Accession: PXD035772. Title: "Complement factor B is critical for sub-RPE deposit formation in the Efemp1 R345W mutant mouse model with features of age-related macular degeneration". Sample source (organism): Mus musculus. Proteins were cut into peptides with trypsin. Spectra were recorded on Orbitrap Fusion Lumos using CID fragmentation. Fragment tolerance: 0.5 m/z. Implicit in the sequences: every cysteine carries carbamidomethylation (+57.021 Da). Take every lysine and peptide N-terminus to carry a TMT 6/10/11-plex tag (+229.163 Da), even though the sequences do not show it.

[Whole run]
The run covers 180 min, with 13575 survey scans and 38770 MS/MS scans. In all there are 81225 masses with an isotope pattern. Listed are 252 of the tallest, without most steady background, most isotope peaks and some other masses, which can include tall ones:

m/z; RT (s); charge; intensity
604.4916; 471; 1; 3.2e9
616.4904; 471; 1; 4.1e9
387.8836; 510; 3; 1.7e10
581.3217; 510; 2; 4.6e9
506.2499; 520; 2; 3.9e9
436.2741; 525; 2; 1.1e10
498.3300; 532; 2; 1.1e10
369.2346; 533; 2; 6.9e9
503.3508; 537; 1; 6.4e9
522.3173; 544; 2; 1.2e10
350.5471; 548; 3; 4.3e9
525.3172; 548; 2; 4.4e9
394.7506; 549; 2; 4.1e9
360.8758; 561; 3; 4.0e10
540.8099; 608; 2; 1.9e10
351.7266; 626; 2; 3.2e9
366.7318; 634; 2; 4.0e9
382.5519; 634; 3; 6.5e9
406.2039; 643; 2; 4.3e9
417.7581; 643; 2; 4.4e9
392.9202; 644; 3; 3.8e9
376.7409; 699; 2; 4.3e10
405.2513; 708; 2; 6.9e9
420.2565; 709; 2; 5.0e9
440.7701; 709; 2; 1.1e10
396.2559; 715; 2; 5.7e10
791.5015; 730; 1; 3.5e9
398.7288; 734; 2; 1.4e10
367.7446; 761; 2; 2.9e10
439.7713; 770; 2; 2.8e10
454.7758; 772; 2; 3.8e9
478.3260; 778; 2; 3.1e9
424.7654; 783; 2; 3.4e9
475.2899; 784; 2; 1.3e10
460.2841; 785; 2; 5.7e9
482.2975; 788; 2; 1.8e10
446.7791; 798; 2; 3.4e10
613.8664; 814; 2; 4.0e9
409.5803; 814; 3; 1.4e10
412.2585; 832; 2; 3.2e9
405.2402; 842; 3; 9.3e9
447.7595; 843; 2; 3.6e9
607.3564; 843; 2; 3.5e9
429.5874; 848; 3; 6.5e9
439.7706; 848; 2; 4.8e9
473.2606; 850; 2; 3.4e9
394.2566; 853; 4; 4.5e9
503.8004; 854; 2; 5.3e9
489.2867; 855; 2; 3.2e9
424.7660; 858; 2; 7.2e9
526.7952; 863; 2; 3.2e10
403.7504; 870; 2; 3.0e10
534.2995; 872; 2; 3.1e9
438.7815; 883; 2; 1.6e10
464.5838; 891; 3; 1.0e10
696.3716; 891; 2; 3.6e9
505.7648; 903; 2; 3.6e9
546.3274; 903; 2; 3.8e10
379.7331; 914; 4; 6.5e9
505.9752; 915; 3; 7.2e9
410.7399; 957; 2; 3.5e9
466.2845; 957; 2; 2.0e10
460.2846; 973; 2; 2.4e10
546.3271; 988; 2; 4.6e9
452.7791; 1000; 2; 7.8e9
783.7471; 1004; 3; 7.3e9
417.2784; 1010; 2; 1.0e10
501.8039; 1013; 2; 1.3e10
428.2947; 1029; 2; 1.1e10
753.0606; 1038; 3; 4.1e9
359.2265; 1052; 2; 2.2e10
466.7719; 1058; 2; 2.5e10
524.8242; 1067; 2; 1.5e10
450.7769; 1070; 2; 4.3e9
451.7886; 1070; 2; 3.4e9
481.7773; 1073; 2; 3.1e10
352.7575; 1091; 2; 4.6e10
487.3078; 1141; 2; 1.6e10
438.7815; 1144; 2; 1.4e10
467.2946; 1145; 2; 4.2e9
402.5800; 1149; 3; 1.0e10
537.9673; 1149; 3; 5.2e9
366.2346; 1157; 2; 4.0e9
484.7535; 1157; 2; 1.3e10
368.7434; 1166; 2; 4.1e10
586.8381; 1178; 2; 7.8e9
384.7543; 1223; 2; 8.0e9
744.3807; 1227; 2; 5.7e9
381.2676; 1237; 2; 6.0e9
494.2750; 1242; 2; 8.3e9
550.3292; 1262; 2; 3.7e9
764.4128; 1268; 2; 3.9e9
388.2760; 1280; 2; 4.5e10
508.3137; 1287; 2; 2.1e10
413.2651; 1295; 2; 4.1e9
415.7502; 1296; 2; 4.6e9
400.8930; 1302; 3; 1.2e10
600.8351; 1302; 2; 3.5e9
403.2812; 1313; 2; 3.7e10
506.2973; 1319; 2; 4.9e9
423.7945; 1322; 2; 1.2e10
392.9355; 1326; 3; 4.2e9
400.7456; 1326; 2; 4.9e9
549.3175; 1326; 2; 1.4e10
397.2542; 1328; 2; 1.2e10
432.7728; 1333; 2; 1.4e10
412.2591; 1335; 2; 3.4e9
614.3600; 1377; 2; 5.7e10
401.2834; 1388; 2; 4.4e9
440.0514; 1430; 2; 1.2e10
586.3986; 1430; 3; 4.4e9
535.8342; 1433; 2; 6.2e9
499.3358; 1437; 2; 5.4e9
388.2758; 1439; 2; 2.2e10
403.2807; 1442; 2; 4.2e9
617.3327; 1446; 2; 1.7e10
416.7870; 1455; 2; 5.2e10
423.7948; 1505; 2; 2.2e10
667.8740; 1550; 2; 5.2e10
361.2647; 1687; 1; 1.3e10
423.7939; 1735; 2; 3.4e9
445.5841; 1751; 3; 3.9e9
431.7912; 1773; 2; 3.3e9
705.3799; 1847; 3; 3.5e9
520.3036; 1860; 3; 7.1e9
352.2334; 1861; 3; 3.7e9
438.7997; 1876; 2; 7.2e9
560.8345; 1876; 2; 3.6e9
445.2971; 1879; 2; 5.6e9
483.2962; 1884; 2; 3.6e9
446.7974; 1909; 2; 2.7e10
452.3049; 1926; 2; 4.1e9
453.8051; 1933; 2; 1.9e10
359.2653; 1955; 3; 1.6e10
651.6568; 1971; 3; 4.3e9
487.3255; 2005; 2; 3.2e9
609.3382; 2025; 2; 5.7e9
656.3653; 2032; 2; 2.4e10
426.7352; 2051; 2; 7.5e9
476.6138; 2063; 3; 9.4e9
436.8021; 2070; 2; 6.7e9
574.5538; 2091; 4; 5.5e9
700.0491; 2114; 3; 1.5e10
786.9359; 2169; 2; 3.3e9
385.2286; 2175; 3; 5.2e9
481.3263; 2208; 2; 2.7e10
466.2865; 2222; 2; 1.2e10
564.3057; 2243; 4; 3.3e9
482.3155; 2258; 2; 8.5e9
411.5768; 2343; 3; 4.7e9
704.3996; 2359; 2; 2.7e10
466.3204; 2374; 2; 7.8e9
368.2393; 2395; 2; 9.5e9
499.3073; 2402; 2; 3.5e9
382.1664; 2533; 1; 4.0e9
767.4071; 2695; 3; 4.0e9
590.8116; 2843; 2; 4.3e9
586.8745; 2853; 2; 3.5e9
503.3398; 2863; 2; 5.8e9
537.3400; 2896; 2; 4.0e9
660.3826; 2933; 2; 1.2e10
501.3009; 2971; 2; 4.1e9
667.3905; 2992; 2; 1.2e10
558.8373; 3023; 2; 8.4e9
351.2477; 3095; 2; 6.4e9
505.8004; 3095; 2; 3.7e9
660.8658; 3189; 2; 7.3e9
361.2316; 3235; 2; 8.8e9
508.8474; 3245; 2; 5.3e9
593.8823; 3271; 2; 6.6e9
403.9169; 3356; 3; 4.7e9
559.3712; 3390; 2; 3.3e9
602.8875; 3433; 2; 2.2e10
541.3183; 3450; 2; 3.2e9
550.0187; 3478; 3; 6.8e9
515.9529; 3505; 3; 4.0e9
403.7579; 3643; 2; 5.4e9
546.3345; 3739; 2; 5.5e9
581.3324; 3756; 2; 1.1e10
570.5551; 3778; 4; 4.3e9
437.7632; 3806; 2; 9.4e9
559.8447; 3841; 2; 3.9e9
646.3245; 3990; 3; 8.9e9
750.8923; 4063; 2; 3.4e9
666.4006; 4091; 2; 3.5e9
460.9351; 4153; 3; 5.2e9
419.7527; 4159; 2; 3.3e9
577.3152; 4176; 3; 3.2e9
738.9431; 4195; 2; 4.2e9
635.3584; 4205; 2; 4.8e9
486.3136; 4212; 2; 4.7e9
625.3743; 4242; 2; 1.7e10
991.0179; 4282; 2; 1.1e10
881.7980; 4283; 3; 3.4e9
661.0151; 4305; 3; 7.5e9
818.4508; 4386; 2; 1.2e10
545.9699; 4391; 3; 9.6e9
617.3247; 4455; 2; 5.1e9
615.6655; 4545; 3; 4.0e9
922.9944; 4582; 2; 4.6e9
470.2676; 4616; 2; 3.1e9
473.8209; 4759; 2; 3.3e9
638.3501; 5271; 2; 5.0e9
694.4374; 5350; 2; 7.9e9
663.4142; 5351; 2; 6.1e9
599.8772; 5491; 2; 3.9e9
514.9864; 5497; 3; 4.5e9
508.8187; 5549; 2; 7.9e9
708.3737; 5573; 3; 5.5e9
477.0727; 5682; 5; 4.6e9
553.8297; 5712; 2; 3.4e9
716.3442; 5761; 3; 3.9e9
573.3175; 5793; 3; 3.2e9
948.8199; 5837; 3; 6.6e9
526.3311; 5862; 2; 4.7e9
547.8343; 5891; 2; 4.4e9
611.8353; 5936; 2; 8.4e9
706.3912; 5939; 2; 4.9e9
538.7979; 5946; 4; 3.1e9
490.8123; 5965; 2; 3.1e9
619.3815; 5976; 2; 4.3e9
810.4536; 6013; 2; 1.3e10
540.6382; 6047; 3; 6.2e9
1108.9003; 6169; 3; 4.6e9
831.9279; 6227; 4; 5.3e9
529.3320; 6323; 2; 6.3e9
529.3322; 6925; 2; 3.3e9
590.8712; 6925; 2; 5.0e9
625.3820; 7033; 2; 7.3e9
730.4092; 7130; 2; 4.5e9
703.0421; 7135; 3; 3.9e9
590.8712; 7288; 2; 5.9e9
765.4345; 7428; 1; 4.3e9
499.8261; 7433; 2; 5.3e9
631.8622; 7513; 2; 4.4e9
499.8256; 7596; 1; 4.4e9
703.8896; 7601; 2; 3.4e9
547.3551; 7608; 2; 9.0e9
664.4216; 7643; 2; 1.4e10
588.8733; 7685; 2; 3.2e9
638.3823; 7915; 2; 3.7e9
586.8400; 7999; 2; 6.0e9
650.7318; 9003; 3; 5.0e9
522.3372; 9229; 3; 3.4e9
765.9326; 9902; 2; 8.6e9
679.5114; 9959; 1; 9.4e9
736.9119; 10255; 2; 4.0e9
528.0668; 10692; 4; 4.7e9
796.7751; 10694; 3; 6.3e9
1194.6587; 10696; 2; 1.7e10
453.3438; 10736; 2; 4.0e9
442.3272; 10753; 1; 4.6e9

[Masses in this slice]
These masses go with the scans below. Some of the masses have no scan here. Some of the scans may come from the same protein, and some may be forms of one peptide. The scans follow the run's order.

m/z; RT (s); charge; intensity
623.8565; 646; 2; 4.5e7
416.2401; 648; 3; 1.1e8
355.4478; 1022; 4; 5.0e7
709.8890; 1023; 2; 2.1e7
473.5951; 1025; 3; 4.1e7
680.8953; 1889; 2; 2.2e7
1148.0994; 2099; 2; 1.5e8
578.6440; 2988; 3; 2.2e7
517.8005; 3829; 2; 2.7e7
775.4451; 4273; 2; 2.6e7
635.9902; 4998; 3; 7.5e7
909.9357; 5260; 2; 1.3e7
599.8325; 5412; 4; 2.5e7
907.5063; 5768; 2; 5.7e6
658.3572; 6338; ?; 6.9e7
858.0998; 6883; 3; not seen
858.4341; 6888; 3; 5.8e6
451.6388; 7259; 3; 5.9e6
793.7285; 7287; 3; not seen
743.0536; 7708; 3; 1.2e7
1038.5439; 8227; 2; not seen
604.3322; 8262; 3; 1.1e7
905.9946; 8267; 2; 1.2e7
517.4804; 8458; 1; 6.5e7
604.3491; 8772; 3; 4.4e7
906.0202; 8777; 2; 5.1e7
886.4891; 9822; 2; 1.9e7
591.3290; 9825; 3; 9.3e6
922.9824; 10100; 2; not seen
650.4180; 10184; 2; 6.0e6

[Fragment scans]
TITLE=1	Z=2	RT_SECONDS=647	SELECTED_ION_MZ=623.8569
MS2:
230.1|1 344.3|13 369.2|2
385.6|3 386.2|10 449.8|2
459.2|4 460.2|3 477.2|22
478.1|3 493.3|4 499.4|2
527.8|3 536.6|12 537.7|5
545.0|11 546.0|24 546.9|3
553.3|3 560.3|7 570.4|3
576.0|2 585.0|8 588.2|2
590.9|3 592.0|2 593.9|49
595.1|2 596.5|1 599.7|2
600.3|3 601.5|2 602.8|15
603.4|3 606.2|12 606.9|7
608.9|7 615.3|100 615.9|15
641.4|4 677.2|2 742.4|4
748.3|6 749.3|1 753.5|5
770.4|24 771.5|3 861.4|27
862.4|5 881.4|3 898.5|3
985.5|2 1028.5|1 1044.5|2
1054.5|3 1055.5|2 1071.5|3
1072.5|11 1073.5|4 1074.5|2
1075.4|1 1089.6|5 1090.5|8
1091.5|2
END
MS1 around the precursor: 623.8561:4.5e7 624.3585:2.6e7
Match: RIAAEQSSR, confident
Source protein: Dolichyl-diphosphooligosaccharide--protein glycosyltransferase subunit 2 (Rpn2, A2ACG7)
What each peak is: 477.2 is y(4); 606.2 is y(5) +E; 677.2 is y(6) +A; 748.3 is y(7) +A; 861.4 is y(8) +I; 386.2 is b(1) +R; 570.4 is b(3) +IA; 641.4 is b(4) +A; 770.4 is b(5) +E; 898.5 is b(6) +Q; 985.5 is b(7) +S; 1072.5 is b(8) +S; 459.2 is y(4)-H2O; 588.2 is y(5)-H2O; 553.3 is b(3)-NH3; 753.5 is b(5)-NH3; 881.4 is b(6)-NH3; 1054.5 is b(8)-H2O; 742.4 is a(5); 1044.5 is a(8); 478.1 is y(4) isotope; 749.3 is y(7) isotope; 771.5 is b(5) isotope; 862.4 is y(8) isotope; 1073.5 is b(8) isotope

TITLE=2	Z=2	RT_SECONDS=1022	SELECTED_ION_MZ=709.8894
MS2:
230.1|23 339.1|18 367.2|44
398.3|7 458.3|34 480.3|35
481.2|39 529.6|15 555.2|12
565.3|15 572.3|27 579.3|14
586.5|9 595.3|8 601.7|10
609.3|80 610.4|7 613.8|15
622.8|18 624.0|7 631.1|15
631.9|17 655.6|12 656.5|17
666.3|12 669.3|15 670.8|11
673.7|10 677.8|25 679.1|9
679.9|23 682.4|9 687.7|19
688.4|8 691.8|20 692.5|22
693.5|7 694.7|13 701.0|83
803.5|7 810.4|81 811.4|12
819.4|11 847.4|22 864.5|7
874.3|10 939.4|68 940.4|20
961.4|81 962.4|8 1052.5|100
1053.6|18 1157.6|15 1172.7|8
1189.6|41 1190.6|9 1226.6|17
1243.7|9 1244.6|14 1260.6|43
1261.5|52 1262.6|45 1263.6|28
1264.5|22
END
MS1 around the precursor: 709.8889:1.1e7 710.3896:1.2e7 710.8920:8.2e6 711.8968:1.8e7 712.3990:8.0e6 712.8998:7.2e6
Match: HLETHNPVSR, confident
Source protein: Laminin subunit alpha-5 (Lama5, Q61001)
What each peak is: 458.3 is y(4); 572.3 is y(5) +N; 810.4 is y(7) +TH; 939.4 is y(8) +E; 1052.5 is y(9) +L; 367.2 is b(1) +H; 480.3 is b(2) +L; 609.3 is b(3) +E; 847.4 is b(5) +TH; 961.4 is b(6) +N; 481.2 is b(6) 2+; 1157.6 is b(8) +PV; 579.3 is b(8) 2+; 1244.6 is b(9) +S; 622.8 is b(9) 2+; 555.2 is y(5)-NH3; 1226.6 is b(9)-H2O; 682.4 is a(4); 819.4 is a(5); 701.0 is p-H2O 2+; 610.4 is b(3) isotope; 811.4 is y(7) isotope; 940.4 is y(8) isotope; 962.4 is b(6) isotope; 1053.6 is y(9) isotope

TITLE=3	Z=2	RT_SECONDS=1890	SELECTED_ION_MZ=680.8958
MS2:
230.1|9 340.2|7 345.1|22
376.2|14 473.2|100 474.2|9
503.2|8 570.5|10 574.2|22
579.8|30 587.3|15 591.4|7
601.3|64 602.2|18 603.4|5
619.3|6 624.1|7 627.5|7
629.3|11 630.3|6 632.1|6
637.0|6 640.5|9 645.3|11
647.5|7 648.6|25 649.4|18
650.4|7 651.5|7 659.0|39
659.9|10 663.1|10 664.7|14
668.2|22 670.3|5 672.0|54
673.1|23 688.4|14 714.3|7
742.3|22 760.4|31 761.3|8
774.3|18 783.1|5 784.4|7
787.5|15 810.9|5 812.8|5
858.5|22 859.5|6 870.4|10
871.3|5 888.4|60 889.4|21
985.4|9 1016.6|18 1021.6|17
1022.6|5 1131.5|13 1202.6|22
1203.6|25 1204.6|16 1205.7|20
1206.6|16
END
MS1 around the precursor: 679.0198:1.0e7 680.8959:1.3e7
Match: DQTVTNPK, confident
Source protein: Neurobeachin like 1 (Nbeal1, E9PYP2)
What each peak is: 376.2 is y(1) +K; 473.2 is y(2) +P; 587.3 is y(3) +N; 688.4 is y(4) +T; 787.5 is y(5) +V; 888.4 is y(6) +T; 1016.6 is y(7) +Q; 345.1 is b(1) +D; 574.2 is b(3) +QT; 774.3 is b(5) +VT; 985.4 is b(7) +NP; 670.3 is y(4)-H2O; 870.4 is b(6)-H2O; 645.3 is a(4); 672.0 is p-H2O 2+; 474.2 is y(2) isotope; 889.4 is y(6) isotope

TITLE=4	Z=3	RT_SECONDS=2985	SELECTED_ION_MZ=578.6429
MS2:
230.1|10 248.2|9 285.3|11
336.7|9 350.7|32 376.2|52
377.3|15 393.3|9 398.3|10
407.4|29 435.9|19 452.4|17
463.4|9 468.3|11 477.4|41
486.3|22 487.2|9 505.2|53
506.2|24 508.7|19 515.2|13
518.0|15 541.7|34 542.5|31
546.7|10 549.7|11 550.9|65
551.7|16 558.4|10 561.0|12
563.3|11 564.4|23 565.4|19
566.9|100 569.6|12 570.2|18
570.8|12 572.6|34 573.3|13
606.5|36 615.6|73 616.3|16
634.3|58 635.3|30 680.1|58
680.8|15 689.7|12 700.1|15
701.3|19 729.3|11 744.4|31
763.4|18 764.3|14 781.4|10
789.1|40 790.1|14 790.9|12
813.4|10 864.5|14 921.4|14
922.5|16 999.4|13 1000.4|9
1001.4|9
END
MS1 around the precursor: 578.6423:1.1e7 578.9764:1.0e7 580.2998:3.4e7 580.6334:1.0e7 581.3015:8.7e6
Match: THTMLGTEEEK, confident
Source protein: WASH complex subunit 1 (Washc1, Q8VDD8)
What each peak is: 376.2 is y(1) +K; 505.2 is y(2) +E; 634.3 is y(3) +E; 763.4 is y(4) +E; 864.5 is y(5) +T; 921.4 is y(6) +G; 518.0 is y(7) 2+ +L; 468.3 is b(2) +TH; 285.3 is b(3) 2+ +T; 700.1 is b(4) +M; 350.7 is b(4) 2+; 813.4 is b(5) +L; 407.4 is b(5) 2+; 435.9 is b(6) 2+ +G; 486.3 is b(7) 2+ +T; 550.9 is b(8) 2+ +E; 615.6 is b(9) 2+ +E; 680.1 is b(10) 2+ +E; 616.3 is y(3)-H2O; 398.3 is b(5)-H2O 2+; 477.4 is b(7)-H2O 2+; 606.5 is b(9)-H2O 2+; 572.6 is p-H2O 3+; 377.3 is y(1) isotope; 506.2 is y(2) isotope; 635.3 is y(3) isotope

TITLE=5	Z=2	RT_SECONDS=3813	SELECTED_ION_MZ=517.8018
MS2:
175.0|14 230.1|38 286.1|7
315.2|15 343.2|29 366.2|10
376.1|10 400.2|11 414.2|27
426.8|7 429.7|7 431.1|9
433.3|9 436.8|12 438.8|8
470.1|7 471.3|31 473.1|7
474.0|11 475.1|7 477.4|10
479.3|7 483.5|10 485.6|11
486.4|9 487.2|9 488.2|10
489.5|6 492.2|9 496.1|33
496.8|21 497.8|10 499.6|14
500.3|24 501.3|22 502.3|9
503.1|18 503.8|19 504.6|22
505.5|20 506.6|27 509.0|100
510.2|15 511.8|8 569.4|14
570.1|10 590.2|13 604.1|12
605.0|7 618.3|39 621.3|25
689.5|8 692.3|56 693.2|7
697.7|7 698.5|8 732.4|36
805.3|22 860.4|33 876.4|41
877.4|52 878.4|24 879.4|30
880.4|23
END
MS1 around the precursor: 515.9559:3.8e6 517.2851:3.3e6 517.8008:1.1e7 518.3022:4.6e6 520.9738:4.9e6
Match: LAGFNQR, confident
Source protein: Utrophin (Utrn, E9Q6R7)
What each peak is: 175.0 is y(1) +R; 621.3 is y(5); 692.3 is y(6) +A; 343.2 is b(1) +L; 414.2 is b(2) +A; 471.3 is b(3) +G; 618.3 is b(4) +F; 732.4 is b(5) +N; 860.4 is b(6) +Q; 286.1 is y(2)-NH3; 315.2 is a(1); 509.0 is p-H2O 2+; 693.2 is y(6) isotope

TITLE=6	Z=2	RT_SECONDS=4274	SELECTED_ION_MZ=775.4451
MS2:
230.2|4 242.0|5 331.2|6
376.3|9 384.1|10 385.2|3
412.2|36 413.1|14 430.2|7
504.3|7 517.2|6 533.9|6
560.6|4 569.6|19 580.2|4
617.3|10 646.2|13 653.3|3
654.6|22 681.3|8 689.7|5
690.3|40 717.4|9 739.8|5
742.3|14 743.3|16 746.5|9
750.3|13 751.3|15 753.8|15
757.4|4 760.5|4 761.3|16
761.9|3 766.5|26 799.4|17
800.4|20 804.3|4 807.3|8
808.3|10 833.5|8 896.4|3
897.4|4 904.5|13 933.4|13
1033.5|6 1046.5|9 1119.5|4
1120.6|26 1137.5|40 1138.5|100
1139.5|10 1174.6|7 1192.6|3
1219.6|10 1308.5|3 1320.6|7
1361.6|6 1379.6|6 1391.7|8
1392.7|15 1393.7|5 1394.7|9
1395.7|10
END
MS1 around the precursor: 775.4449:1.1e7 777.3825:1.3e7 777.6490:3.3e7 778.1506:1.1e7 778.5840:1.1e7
Match: TVSEASELQK, confident
Source protein: G patch domain-containing protein 8 (Gpatch8, A2A6A1)
What each peak is: 376.3 is y(1) +K; 504.3 is y(2) +Q; 617.3 is y(3) +L; 746.5 is y(4) +E; 833.5 is y(5) +S; 904.5 is y(6) +A; 1033.5 is y(7) +E; 1120.6 is y(8) +S; 1219.6 is y(9) +V; 331.2 is b(1) +T; 430.2 is b(2) +V; 517.2 is b(3) +S; 646.2 is b(4) +E; 717.4 is b(5) +A; 804.3 is b(6) +S; 933.4 is b(7) +E; 1046.5 is b(8) +L; 1174.6 is b(9) +Q; 412.2 is b(2)-H2O; 766.5 is p-H2O 2+; 413.1 is b(2)-H2O isotope

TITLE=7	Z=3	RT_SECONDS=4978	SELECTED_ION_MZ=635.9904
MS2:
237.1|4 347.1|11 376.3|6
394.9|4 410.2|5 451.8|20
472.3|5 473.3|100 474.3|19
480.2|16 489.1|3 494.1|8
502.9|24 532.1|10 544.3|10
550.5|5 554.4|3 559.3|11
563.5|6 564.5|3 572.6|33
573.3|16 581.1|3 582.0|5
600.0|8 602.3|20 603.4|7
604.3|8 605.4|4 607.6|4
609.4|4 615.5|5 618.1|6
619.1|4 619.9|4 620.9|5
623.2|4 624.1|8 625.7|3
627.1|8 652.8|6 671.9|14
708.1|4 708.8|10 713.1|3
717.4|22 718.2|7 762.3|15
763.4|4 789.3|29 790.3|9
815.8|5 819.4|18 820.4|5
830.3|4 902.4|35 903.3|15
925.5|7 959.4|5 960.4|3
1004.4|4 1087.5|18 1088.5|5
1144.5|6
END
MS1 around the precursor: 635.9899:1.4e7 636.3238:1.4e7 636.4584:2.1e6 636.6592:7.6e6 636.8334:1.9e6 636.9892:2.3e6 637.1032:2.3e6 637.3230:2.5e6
Match: CDVGGALGQGCEPK, confident
Source protein: Laminin subunit alpha-5 (Lama5, Q61001)
What each peak is: 376.3 is y(1) +K; 473.3 is y(2) +P; 237.1 is y(2) 2+; 602.3 is y(3) +E; 762.3 is y(4) +C; 819.4 is y(5) +G; 410.2 is y(5) 2+; 1004.4 is y(7) +GQ; 502.9 is y(7) 2+; 559.3 is y(8) 2+ +L; 623.2 is y(10) 2+ +GA; 604.3 is b(3) +CDV; 789.3 is b(6) +GGA; 902.4 is b(7) +L; 451.8 is b(7) 2+; 959.4 is b(8) +G; 480.2 is b(8) 2+; 1087.5 is b(9) +Q; 544.3 is b(9) 2+; 1144.5 is b(10) +G; 572.6 is b(10) 2+; 652.8 is b(11) 2+ +C; 717.4 is b(12) 2+ +E; 708.8 is b(12)-H2O 2+ or b(12)-NH3 2+; 474.3 is y(2) isotope; 603.4 is y(3) isotope; 605.4 is b(3) isotope; 763.4 is y(4) isotope; 790.3 is b(6) isotope; 820.4 is y(5) isotope; 903.3 is b(7) isotope; 960.4 is b(8) isotope; 1088.5 is b(9) isotope

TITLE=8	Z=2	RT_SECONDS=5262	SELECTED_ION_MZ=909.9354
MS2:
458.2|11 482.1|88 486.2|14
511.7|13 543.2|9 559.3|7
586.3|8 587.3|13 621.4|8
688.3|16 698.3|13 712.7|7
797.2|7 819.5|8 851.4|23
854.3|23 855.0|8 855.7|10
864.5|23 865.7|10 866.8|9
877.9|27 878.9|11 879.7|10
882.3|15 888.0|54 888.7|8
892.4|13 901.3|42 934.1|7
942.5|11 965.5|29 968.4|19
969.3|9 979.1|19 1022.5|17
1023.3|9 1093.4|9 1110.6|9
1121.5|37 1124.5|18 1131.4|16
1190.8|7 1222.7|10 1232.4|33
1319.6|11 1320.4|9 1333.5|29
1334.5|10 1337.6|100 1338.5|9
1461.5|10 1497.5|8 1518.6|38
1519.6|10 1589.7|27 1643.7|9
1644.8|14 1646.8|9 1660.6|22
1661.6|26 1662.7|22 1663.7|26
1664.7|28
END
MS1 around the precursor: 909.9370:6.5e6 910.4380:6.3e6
Match: AGQTTYNGVTDCFR, confident
Source protein: Electrogenic aspartate/glutamate antiporter SLC25A13, mitochondrial (Slc25a13, Q9QXX4)
What each peak is: 482.1 is y(3) +CFR; 698.3 is y(5) +TD; 797.2 is y(6) +V; 854.3 is y(7) +G; 968.4 is y(8) +N; 1131.4 is y(9) +Y; 1232.4 is y(10) +T; 1333.5 is y(11) +T; 1461.5 is y(12) +Q; 1518.6 is y(13) +G; 486.2 is b(3) +AGQ; 587.3 is b(4) +T; 688.3 is b(5) +T; 851.4 is b(6) +Y; 965.5 is b(7) +N; 1022.5 is b(8) +G; 1121.5 is b(9) +V; 1222.7 is b(10) +T; 1337.6 is b(11) +D; 1497.5 is b(12) +C; 1644.8 is b(13) +F; 1319.6 is b(11)-H2O; 458.2 is a(3); 559.3 is a(4); 901.3 is p-H2O 2+; 969.3 is y(8) isotope; 1023.3 is b(8) isotope; 1320.4 is b(11)-H2O isotope; 1334.5 is y(11) isotope; 1338.5 is b(11) isotope; 1519.6 is y(13) isotope

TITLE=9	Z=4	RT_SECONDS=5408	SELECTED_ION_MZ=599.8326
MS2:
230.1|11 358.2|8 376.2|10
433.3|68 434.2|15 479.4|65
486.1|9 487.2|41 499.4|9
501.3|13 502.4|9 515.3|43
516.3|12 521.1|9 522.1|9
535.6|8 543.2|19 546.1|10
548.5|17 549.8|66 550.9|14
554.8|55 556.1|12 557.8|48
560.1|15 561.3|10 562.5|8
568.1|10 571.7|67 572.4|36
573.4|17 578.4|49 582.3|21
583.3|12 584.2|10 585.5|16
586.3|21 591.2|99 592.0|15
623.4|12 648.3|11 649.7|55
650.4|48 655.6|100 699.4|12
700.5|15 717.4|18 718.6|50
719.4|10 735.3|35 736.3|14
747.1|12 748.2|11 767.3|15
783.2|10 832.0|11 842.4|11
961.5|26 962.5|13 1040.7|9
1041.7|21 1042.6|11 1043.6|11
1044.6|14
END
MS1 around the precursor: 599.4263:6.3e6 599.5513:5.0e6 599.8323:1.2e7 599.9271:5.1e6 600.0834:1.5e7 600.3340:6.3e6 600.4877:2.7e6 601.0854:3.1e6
Match: AFLSSPEHVNRPINGN(deam)GK, tentative; else AFLSSPEHVN(deam)RPINGNGK, doubtful; else AFLSSPEHVNRPIN(deam)GNGK, doubtful
These differ only in where the modification sits.
Source protein: Glutathione S-transferase P 2 (Gstp2, P46425) (or a close relative)
What each peak is under the best match: 376.2 is y(1) +K; 433.3 is y(2) +G; 649.7 is y(10) 2+; 718.6 is y(11) 2+ +H; 479.4 is y(11) 3+; 554.8 is y(13) 3+ +PE; 648.3 is b(4); 735.3 is b(5) +S; 961.5 is b(7) +PE; 549.8 is b(8) 2+ +H; 655.6 is b(16) 3+; 358.2 is y(1)-H2O; 717.4 is b(5)-H2O; 783.2 is b(12) 2+ or y(12) 2+; 434.2 is y(2) isotope; 736.3 is b(5) isotope; 962.5 is b(7) isotope

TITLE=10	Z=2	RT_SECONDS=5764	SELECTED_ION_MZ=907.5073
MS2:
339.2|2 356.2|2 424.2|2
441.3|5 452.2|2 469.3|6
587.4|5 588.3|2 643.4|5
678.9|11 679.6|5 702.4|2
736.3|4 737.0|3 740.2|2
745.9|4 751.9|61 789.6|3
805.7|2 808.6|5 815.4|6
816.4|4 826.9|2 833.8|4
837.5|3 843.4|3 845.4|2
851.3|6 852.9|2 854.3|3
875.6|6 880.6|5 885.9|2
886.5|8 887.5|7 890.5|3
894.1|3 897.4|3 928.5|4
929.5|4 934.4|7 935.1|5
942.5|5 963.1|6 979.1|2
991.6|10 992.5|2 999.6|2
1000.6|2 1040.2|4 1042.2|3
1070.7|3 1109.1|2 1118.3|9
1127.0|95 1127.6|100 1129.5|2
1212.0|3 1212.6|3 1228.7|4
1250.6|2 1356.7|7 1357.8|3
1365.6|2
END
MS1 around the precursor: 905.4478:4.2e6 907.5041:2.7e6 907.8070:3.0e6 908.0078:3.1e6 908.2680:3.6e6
Match: QNDVEIPSPTQK, fairly confident
Source protein: Phosphodiesterase (Pde4b, Q8VBU5)
What each peak is: 702.4 is y(4); 789.6 is y(5) +S; 886.5 is y(6) +P; 999.6 is y(7) +I; 815.4 is b(5); 928.5 is b(6) +I; 816.4 is b(5) isotope

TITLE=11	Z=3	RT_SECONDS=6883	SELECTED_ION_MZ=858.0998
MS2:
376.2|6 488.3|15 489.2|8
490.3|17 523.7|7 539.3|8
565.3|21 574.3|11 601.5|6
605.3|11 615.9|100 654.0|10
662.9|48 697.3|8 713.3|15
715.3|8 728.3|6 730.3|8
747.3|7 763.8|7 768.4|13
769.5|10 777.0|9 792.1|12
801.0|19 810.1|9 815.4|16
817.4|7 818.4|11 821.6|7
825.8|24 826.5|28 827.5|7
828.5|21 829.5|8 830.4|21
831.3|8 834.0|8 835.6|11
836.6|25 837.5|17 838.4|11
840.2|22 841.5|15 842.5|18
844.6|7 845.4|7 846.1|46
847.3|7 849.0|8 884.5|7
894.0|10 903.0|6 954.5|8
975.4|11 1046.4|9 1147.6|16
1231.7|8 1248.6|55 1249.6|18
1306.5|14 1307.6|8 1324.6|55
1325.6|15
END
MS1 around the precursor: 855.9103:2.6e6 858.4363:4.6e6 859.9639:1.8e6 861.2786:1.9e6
Match: ASTPEIM(ox)ATTPDGTVSYDNK, confident
Source protein: Protein furry homolog (Fry, E9Q8I9)
What each peak is: 376.2 is y(1) +K; 490.3 is y(2) +N; 605.3 is y(3) +D; 768.4 is y(4) +Y; 954.5 is y(6) +VS; 1324.6 is y(10); 662.9 is y(10) 2+; 713.3 is y(11) 2+ +T; 763.8 is y(12) 2+ +T; 715.3 is b(5); 828.5 is b(6) +I; 1046.4 is b(8) +M(ox)A; 1147.6 is b(9) +T; 574.3 is b(9) 2+; 1248.6 is b(10) +T; 810.1 is b(14) 2+; 903.0 is b(16) 2+ +VS; 654.0 is y(10)-H2O 2+; 697.3 is b(5)-H2O; 615.9 is b(10)-H2O 2+; 801.0 is b(14)-H2O 2+; 894.0 is b(16)-H2O 2+; 975.4 is b(7) or b(17)-H2O 2+; 829.5 is b(6) isotope; 1249.6 is b(10) isotope; 1325.6 is y(10) isotope

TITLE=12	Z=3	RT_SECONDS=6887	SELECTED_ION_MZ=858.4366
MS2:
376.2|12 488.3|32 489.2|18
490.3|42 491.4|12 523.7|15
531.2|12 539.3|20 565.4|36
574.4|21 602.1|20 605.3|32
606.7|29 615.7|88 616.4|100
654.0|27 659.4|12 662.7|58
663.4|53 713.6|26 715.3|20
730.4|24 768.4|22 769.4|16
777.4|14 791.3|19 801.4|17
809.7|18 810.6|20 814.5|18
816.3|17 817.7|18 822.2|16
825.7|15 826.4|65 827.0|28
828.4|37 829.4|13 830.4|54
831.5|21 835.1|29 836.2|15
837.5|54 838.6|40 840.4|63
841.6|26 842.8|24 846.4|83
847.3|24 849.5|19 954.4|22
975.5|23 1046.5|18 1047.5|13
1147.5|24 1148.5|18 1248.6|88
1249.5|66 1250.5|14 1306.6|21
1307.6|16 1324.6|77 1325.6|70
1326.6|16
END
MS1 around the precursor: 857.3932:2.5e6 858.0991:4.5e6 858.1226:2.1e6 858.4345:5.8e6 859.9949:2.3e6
Match: ASTPEIM(ox)ATTPDGTVSYDNK picked at isotope +1, confident
Source protein: Protein furry homolog (Fry, E9Q8I9)
What each peak is: 376.2 is y(1) +K; 490.3 is y(2) +N; 605.3 is y(3) +D; 768.4 is y(4) +Y; 954.4 is y(6) +VS; 1324.6 is y(10); 662.7 is y(10) 2+; 713.6 is y(11) 2+ +T; 715.3 is b(5); 828.4 is b(6) +I; 975.5 is b(7) +M(ox); 1046.5 is b(8) +A; 1147.5 is b(9) +T; 1248.6 is b(10) +T; 1306.6 is y(10)-H2O; 615.7 is b(10)-H2O 2+; 491.4 is y(2) isotope; 829.4 is b(6) isotope; 1047.5 is b(8) isotope; 1148.5 is b(9) isotope; 1249.5 is b(10) isotope; 1307.6 is y(10)-H2O isotope; 1325.6 is y(10) isotope

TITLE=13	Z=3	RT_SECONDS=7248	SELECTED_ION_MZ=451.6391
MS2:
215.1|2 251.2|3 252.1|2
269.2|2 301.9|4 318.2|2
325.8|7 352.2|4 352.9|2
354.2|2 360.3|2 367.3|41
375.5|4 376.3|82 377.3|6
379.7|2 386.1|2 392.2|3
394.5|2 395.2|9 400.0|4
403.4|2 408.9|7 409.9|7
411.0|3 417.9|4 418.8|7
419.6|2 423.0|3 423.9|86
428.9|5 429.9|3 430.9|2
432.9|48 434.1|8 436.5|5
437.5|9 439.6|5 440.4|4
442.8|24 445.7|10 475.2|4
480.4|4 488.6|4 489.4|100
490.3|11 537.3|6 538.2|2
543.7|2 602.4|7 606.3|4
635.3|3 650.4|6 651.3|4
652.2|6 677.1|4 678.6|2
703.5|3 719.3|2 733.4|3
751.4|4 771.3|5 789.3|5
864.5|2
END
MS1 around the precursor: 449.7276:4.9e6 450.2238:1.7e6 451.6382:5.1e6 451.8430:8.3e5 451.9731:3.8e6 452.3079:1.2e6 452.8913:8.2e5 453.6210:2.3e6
Match: HAVLTLLK, confident
Source protein: Tuberin (Tsc2, Q61037)
What each peak is: 376.3 is y(1) +K; 489.4 is y(2) +L; 602.4 is y(3) +L; 703.5 is y(4) +T; 352.2 is y(4) 2+; 408.9 is y(5) 2+ +L; 537.3 is b(3) +HAV; 650.4 is b(4) +L; 325.8 is b(4) 2+; 751.4 is b(5) +T; 864.5 is b(6) +L; 432.9 is b(6) 2+; 423.9 is b(6)-H2O 2+; 367.3 is b(1) or b(5)-H2O 2+; 445.7 is p-H2O 3+; 377.3 is y(1) isotope; 490.3 is y(2) isotope; 538.2 is b(3) isotope

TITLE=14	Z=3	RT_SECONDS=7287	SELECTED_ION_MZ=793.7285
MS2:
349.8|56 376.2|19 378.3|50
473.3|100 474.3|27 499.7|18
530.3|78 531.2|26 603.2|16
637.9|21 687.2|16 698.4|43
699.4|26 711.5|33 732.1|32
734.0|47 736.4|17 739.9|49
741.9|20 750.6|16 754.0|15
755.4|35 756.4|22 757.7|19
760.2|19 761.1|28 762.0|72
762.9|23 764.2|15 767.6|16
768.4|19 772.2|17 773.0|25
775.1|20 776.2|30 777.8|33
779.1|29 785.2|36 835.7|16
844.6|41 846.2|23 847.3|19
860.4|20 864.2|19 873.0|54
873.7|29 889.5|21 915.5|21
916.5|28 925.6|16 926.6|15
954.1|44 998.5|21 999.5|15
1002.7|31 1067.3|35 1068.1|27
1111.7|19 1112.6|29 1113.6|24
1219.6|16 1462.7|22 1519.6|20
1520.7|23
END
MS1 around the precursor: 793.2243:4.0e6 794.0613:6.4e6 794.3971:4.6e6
Match: EEDSSSSMAHTASVQGAPK picked at isotope +2, doubtful
Source protein: WASH complex subunit 1 (Washc1, Q8VDD8), if the peptide is right
What each peak is: 376.2 is y(1) +K; 473.3 is y(2) +P; 915.5 is y(7); 757.7 is y(13) 2+; 844.6 is y(15) 2+ +SS; 603.2 is b(3) +EED; 1462.7 is b(12); 732.1 is b(12) 2+; 775.1 is b(13) 2+ +S; 711.5 is y(5)-H2O; 474.3 is y(2) isotope

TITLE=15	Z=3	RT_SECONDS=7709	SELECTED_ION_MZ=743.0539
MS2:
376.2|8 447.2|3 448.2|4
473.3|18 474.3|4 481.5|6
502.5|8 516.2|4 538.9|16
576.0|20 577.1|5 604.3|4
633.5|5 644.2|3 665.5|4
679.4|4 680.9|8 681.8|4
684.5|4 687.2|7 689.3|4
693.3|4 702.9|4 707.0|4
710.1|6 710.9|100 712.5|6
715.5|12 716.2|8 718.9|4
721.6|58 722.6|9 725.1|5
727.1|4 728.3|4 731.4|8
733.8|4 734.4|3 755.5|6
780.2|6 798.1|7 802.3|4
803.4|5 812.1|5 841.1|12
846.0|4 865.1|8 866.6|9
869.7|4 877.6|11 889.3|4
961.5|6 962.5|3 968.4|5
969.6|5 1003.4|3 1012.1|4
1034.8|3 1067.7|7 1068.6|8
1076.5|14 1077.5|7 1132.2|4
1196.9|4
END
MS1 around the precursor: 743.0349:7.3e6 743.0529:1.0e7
Match: RVFITDDFHDM(ox)MPK picked at isotope +1, fairly confident; else RVFITDDFHDMM(ox)PK picked at isotope +1, doubtful
These differ only in where the modification sits.
Source protein: Endoplasmin (Hsp90b1, P08113)
What each peak is under the best match: 376.2 is y(1) +K; 473.3 is y(2) +P; 866.6 is y(5) +DM(ox)M; 1003.4 is y(6) +H; 576.0 is y(7) 2+ +F; 961.5 is b(6); 1076.5 is b(7) +D; 538.9 is b(7) 2+; 680.9 is b(9) 2+ +FH; 877.6 is b(12) 2+ +DM(ox)M; 474.3 is y(2) isotope; 962.5 is b(6) isotope; 1077.5 is b(7) isotope

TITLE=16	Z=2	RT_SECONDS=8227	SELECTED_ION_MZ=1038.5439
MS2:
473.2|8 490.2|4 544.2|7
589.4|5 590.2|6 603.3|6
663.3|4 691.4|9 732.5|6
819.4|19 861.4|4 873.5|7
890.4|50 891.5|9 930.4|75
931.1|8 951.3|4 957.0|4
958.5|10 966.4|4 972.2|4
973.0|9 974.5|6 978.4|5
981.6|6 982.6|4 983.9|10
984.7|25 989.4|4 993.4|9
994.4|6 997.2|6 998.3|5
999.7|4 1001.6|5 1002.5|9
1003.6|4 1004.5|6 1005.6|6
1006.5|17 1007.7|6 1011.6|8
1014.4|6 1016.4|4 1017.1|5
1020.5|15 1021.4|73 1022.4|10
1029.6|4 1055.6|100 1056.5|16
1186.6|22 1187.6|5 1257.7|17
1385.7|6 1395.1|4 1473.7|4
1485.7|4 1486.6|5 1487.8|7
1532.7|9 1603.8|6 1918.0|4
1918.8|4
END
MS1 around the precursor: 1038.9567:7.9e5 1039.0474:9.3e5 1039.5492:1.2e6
Match: NEAFQAMPPEELNK, confident
Source protein: Transforming growth factor-beta-induced protein ig-h3 (Tgfbi, P82198)
What each peak is: 490.2 is y(2) +NK; 603.3 is y(3) +L; 732.5 is y(4) +E; 861.4 is y(5) +E; 958.5 is y(6) +P; 1055.6 is y(7) +P; 1186.6 is y(8) +M; 1257.7 is y(9) +A; 1385.7 is y(10) +Q; 1532.7 is y(11) +F; 1603.8 is y(12) +A; 473.2 is b(2) +NE; 544.2 is b(3) +A; 691.4 is b(4) +F; 819.4 is b(5) +Q; 890.4 is b(6) +A; 1021.4 is b(7) +M; 1473.7 is b(11); 873.5 is b(6)-NH3; 1004.5 is b(7)-NH3; 663.3 is a(4); 993.4 is a(7); 1029.6 is p-H2O 2+; 891.5 is b(6) isotope; 1022.4 is b(7) isotope; 1056.5 is y(7) isotope

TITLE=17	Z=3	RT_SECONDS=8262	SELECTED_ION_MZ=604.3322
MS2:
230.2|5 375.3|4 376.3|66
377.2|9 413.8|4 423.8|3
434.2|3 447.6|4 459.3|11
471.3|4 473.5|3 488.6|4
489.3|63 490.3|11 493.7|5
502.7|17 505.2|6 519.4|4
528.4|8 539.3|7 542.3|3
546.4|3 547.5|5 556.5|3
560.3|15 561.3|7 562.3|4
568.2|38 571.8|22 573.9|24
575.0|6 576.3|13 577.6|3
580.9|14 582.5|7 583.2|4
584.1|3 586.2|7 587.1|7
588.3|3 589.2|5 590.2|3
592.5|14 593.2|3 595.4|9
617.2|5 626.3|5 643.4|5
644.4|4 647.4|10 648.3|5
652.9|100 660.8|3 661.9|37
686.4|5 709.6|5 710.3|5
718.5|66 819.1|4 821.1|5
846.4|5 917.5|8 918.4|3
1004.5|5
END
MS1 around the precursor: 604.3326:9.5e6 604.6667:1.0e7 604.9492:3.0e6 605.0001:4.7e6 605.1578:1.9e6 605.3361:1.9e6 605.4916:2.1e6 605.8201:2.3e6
Match: IETLCASCSALK, confident
Source protein: Utrophin (Utrn, E9Q6R7)
What each peak is: 376.3 is y(1) +K; 489.3 is y(2) +L; 560.3 is y(3) +A; 647.4 is y(4) +S; 686.4 is b(4); 846.4 is b(5) +C; 917.5 is b(6) +A; 459.3 is b(6) 2+; 1004.5 is b(7) +S; 502.7 is b(7) 2+; 626.3 is b(9) 2+ +CS; 661.9 is b(10) 2+ +A; 718.5 is b(11) 2+ +L; 471.3 is y(2)-H2O; 573.9 is b(8)-H2O 2+; 652.9 is b(10)-H2O 2+; 377.2 is y(1) isotope; 490.3 is y(2) isotope; 561.3 is y(3) isotope; 648.3 is y(4) isotope; 918.4 is b(6) isotope

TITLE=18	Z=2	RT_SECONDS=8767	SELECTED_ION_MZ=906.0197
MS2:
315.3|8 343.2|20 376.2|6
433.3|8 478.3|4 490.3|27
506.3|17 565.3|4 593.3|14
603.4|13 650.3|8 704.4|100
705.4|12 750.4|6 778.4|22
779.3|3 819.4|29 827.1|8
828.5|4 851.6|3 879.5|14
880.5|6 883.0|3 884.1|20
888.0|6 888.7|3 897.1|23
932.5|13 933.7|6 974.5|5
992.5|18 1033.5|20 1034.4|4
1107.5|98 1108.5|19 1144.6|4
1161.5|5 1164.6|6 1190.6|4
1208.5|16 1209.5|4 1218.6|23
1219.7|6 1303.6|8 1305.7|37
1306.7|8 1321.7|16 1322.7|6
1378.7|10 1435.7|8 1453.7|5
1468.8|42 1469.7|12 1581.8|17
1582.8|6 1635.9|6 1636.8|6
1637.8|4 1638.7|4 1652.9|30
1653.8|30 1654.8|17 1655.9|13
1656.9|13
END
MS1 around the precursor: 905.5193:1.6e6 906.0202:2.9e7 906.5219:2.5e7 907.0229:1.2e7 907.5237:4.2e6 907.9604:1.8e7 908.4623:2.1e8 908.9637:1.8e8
Match: LYSGQTLDTLGGK, confident
Source protein: Transforming growth factor-beta-induced protein ig-h3 (Tgfbi, P82198)
What each peak is: 376.2 is y(1) +K; 433.3 is y(2) +G; 490.3 is y(3) +G; 603.4 is y(4) +L; 704.4 is y(5) +T; 819.4 is y(6) +D; 932.5 is y(7) +L; 1033.5 is y(8) +T; 1161.5 is y(9) +Q; 1218.6 is y(10) +G; 1305.7 is y(11) +S; 1468.8 is y(12) +Y; 343.2 is b(1) +L; 506.3 is b(2) +Y; 593.3 is b(3) +S; 650.3 is b(4) +G; 778.4 is b(5) +Q; 879.5 is b(6) +T; 992.5 is b(7) +L; 1107.5 is b(8) +D; 1208.5 is b(9) +T; 1321.7 is b(10) +L; 1378.7 is b(11) +G; 1435.7 is b(12) +G; 1144.6 is y(9)-NH3; 974.5 is b(7)-H2O; 1190.6 is b(9)-H2O; 1303.6 is b(10)-H2O; 315.3 is a(1); 478.3 is a(2); 565.3 is a(3); 750.4 is a(5); 897.1 is p-H2O 2+; 705.4 is y(5) isotope; 779.3 is b(5) isotope; 880.5 is b(6) isotope; 933.7 is y(7) isotope; 1034.4 is y(8) isotope; 1108.5 is b(8) isotope; 1209.5 is b(9) isotope; 1219.7 is y(10) isotope; 1306.7 is y(11) isotope; 1322.7 is b(10) isotope; 1469.7 is y(12) isotope

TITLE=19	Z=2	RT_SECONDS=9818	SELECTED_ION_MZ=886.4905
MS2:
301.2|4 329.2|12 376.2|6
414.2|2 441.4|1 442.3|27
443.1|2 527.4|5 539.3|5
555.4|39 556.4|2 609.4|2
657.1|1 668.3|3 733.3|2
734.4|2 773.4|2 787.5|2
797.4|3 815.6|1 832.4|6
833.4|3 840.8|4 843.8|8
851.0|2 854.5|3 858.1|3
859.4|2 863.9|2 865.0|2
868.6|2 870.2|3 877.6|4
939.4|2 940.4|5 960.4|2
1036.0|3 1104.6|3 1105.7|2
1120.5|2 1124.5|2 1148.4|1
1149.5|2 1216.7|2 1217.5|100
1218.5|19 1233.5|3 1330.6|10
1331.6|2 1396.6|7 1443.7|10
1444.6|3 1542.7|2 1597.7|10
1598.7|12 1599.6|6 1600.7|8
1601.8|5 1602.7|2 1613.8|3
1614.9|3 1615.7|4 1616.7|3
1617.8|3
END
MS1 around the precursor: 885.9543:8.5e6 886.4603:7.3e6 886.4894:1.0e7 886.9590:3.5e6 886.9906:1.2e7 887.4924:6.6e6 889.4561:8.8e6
Match: VLIPCYEEYK, confident
Source protein: Integrin alpha-9 (Itga9, B8JK39)
What each peak is: 376.2 is y(1) +K; 539.3 is y(2) +Y; 668.3 is y(3) +E; 797.4 is y(4) +E; 960.4 is y(5) +Y; 1217.5 is y(7) +PC; 1330.6 is y(8) +I; 1443.7 is y(9) +L; 329.2 is b(1) +V; 442.3 is b(2) +L; 555.4 is b(3) +I; 1104.6 is b(7); 1233.5 is b(8) +E; 1396.6 is b(9) +Y; 301.2 is a(1); 527.4 is a(3); 877.6 is p-H2O 2+; 556.4 is b(3) isotope; 1105.7 is b(7) isotope; 1218.5 is y(7) isotope; 1331.6 is y(8) isotope; 1444.6 is y(9) isotope

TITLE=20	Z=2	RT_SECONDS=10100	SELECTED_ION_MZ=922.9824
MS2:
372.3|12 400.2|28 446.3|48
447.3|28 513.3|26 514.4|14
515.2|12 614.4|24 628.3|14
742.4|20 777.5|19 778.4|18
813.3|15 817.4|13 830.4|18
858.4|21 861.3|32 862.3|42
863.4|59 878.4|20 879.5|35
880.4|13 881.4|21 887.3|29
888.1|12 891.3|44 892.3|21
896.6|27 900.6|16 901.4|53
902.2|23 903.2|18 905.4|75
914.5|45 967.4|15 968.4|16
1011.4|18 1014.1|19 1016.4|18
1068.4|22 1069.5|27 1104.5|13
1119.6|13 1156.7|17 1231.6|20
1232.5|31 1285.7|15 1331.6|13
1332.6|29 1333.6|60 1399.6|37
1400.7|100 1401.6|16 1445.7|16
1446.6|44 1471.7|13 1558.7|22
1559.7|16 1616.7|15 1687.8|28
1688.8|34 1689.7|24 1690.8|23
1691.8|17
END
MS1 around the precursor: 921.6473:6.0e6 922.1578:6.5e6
Match: GLLTYTSW(kyn)EDALSR, fairly confident
Source protein: NADH-ubiquinone oxidoreductase 75 kDa subunit, mitochondrial (Ndufs1, Q91VD9)
What each peak is: 446.3 is y(4); 880.4 is y(7) +W(kyn)ED; 967.4 is y(8) +S; 1068.4 is y(9) +T; 1231.6 is y(10) +Y; 1332.6 is y(11) +T; 1445.7 is y(12) +L; 1558.7 is y(13) +L; 400.2 is b(2) +GL; 513.3 is b(3) +L; 614.4 is b(4) +T; 777.5 is b(5) +Y; 878.4 is b(6) +T; 1399.6 is b(10); 863.4 is y(7)-NH3; 372.3 is a(2); 1559.7 is y(13) isotope

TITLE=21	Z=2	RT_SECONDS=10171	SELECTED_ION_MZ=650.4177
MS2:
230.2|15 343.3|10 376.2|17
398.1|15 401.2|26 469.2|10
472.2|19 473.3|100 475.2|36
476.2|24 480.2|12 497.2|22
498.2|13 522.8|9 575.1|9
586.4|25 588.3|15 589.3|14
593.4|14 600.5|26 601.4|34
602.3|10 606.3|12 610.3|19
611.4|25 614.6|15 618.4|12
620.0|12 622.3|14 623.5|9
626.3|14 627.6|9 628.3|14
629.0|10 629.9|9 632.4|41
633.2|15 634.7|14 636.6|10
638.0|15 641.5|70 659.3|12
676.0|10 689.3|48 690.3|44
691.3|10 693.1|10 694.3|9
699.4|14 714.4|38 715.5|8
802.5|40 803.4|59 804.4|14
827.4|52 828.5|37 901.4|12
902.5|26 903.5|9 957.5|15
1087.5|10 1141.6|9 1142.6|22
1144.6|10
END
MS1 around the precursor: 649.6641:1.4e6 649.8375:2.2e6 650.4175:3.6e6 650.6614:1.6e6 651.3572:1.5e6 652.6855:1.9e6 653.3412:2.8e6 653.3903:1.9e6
Match: LELELPK, confident
Source protein: Phosphodiesterase (Pde4b, Q8VBU5)
What each peak is: 376.2 is y(1) +K; 473.3 is y(2) +P; 586.4 is y(3) +L; 828.5 is y(5) +LE; 957.5 is y(6) +E; 343.3 is b(1) +L; 472.2 is b(2) +E; 714.4 is b(4) +LE; 827.4 is b(5) +L; 641.5 is p-H2O 2+

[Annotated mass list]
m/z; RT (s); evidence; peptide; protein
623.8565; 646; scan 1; RIAAEQSSR; Rpn2
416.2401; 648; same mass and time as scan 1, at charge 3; RIAAEQSSR; Rpn2
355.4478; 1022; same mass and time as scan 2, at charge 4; HLETHNPVSR; Lama5
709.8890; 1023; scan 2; HLETHNPVSR; Lama5
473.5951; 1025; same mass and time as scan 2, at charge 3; HLETHNPVSR; Lama5
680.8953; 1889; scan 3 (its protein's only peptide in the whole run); DQTVTNPK; Nbeal1 (rests on one peptide)
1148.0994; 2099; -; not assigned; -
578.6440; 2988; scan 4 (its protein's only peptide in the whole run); THTMLGTEEEK; Washc1 (rests on one peptide)
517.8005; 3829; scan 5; LAGFNQR; Utrn
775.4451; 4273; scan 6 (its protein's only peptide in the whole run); TVSEASELQK; Gpatch8 (rests on one peptide)
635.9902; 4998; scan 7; CDVGGALGQGCEPK; Lama5
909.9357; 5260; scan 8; AGQTTYNGVTDCFR; Slc25a13
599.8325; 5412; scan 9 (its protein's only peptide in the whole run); AFLSSPEHVNRPINGN(deam)GK (site uncertain); Gstp2 (or a close relative) (rests on one peptide)
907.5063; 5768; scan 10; QNDVEIPSPTQK; Pde4b
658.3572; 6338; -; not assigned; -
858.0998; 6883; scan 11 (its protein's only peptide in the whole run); ASTPEIM(ox)ATTPDGTVSYDNK; Fry (rests on one peptide)
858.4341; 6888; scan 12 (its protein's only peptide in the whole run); ASTPEIM(ox)ATTPDGTVSYDNK picked at isotope +1; Fry (rests on one peptide)
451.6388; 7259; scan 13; HAVLTLLK; Tsc2
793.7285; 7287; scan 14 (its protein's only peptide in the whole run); EEDSSSSMAHTASVQGAPK picked at isotope +2 (only a guess); Washc1, if the peptide is right (rests on one peptide)
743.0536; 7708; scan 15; RVFITDDFHDM(ox)MPK picked at isotope +1 (site uncertain); Hsp90b1
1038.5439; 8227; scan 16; NEAFQAMPPEELNK; Tgfbi
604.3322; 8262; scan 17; IETLCASCSALK; Utrn
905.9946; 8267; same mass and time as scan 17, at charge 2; IETLCASCSALK; Utrn
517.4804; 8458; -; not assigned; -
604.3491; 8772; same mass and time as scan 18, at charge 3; LYSGQTLDTLGGK; Tgfbi
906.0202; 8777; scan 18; LYSGQTLDTLGGK; Tgfbi
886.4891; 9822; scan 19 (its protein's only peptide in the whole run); VLIPCYEEYK; Itga9 (rests on one peptide)
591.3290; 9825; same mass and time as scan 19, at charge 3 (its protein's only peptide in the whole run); VLIPCYEEYK; Itga9 (rests on one peptide)
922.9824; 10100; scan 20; GLLTYTSW(kyn)EDALSR; Ndufs1
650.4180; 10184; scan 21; LELELPK; Pde4b

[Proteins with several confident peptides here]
- Scans 2 and 7: 2 peptides of Laminin subunit alpha-5 (Lama5, Q61001). These scans cover residues 836-849 and 1772-1781 of its 3718 residues.
- Scans 5 and 17: 2 peptides of Utrophin (Utrn, E9Q6R7). These scans cover residues 855-866 and 2058-2064 of its 3430 residues.
- Scans 10 and 21: 2 peptides of Phosphodiesterase (Pde4b, Q8VBU5). These scans cover residues 28-34 and 268-279 of its 721 residues.
- Scans 16 and 18: 2 peptides of Transforming growth factor-beta-induced protein ig-h3 (Tgfbi, P82198). These scans cover residues 449-461 and 544-557 of its 683 residues.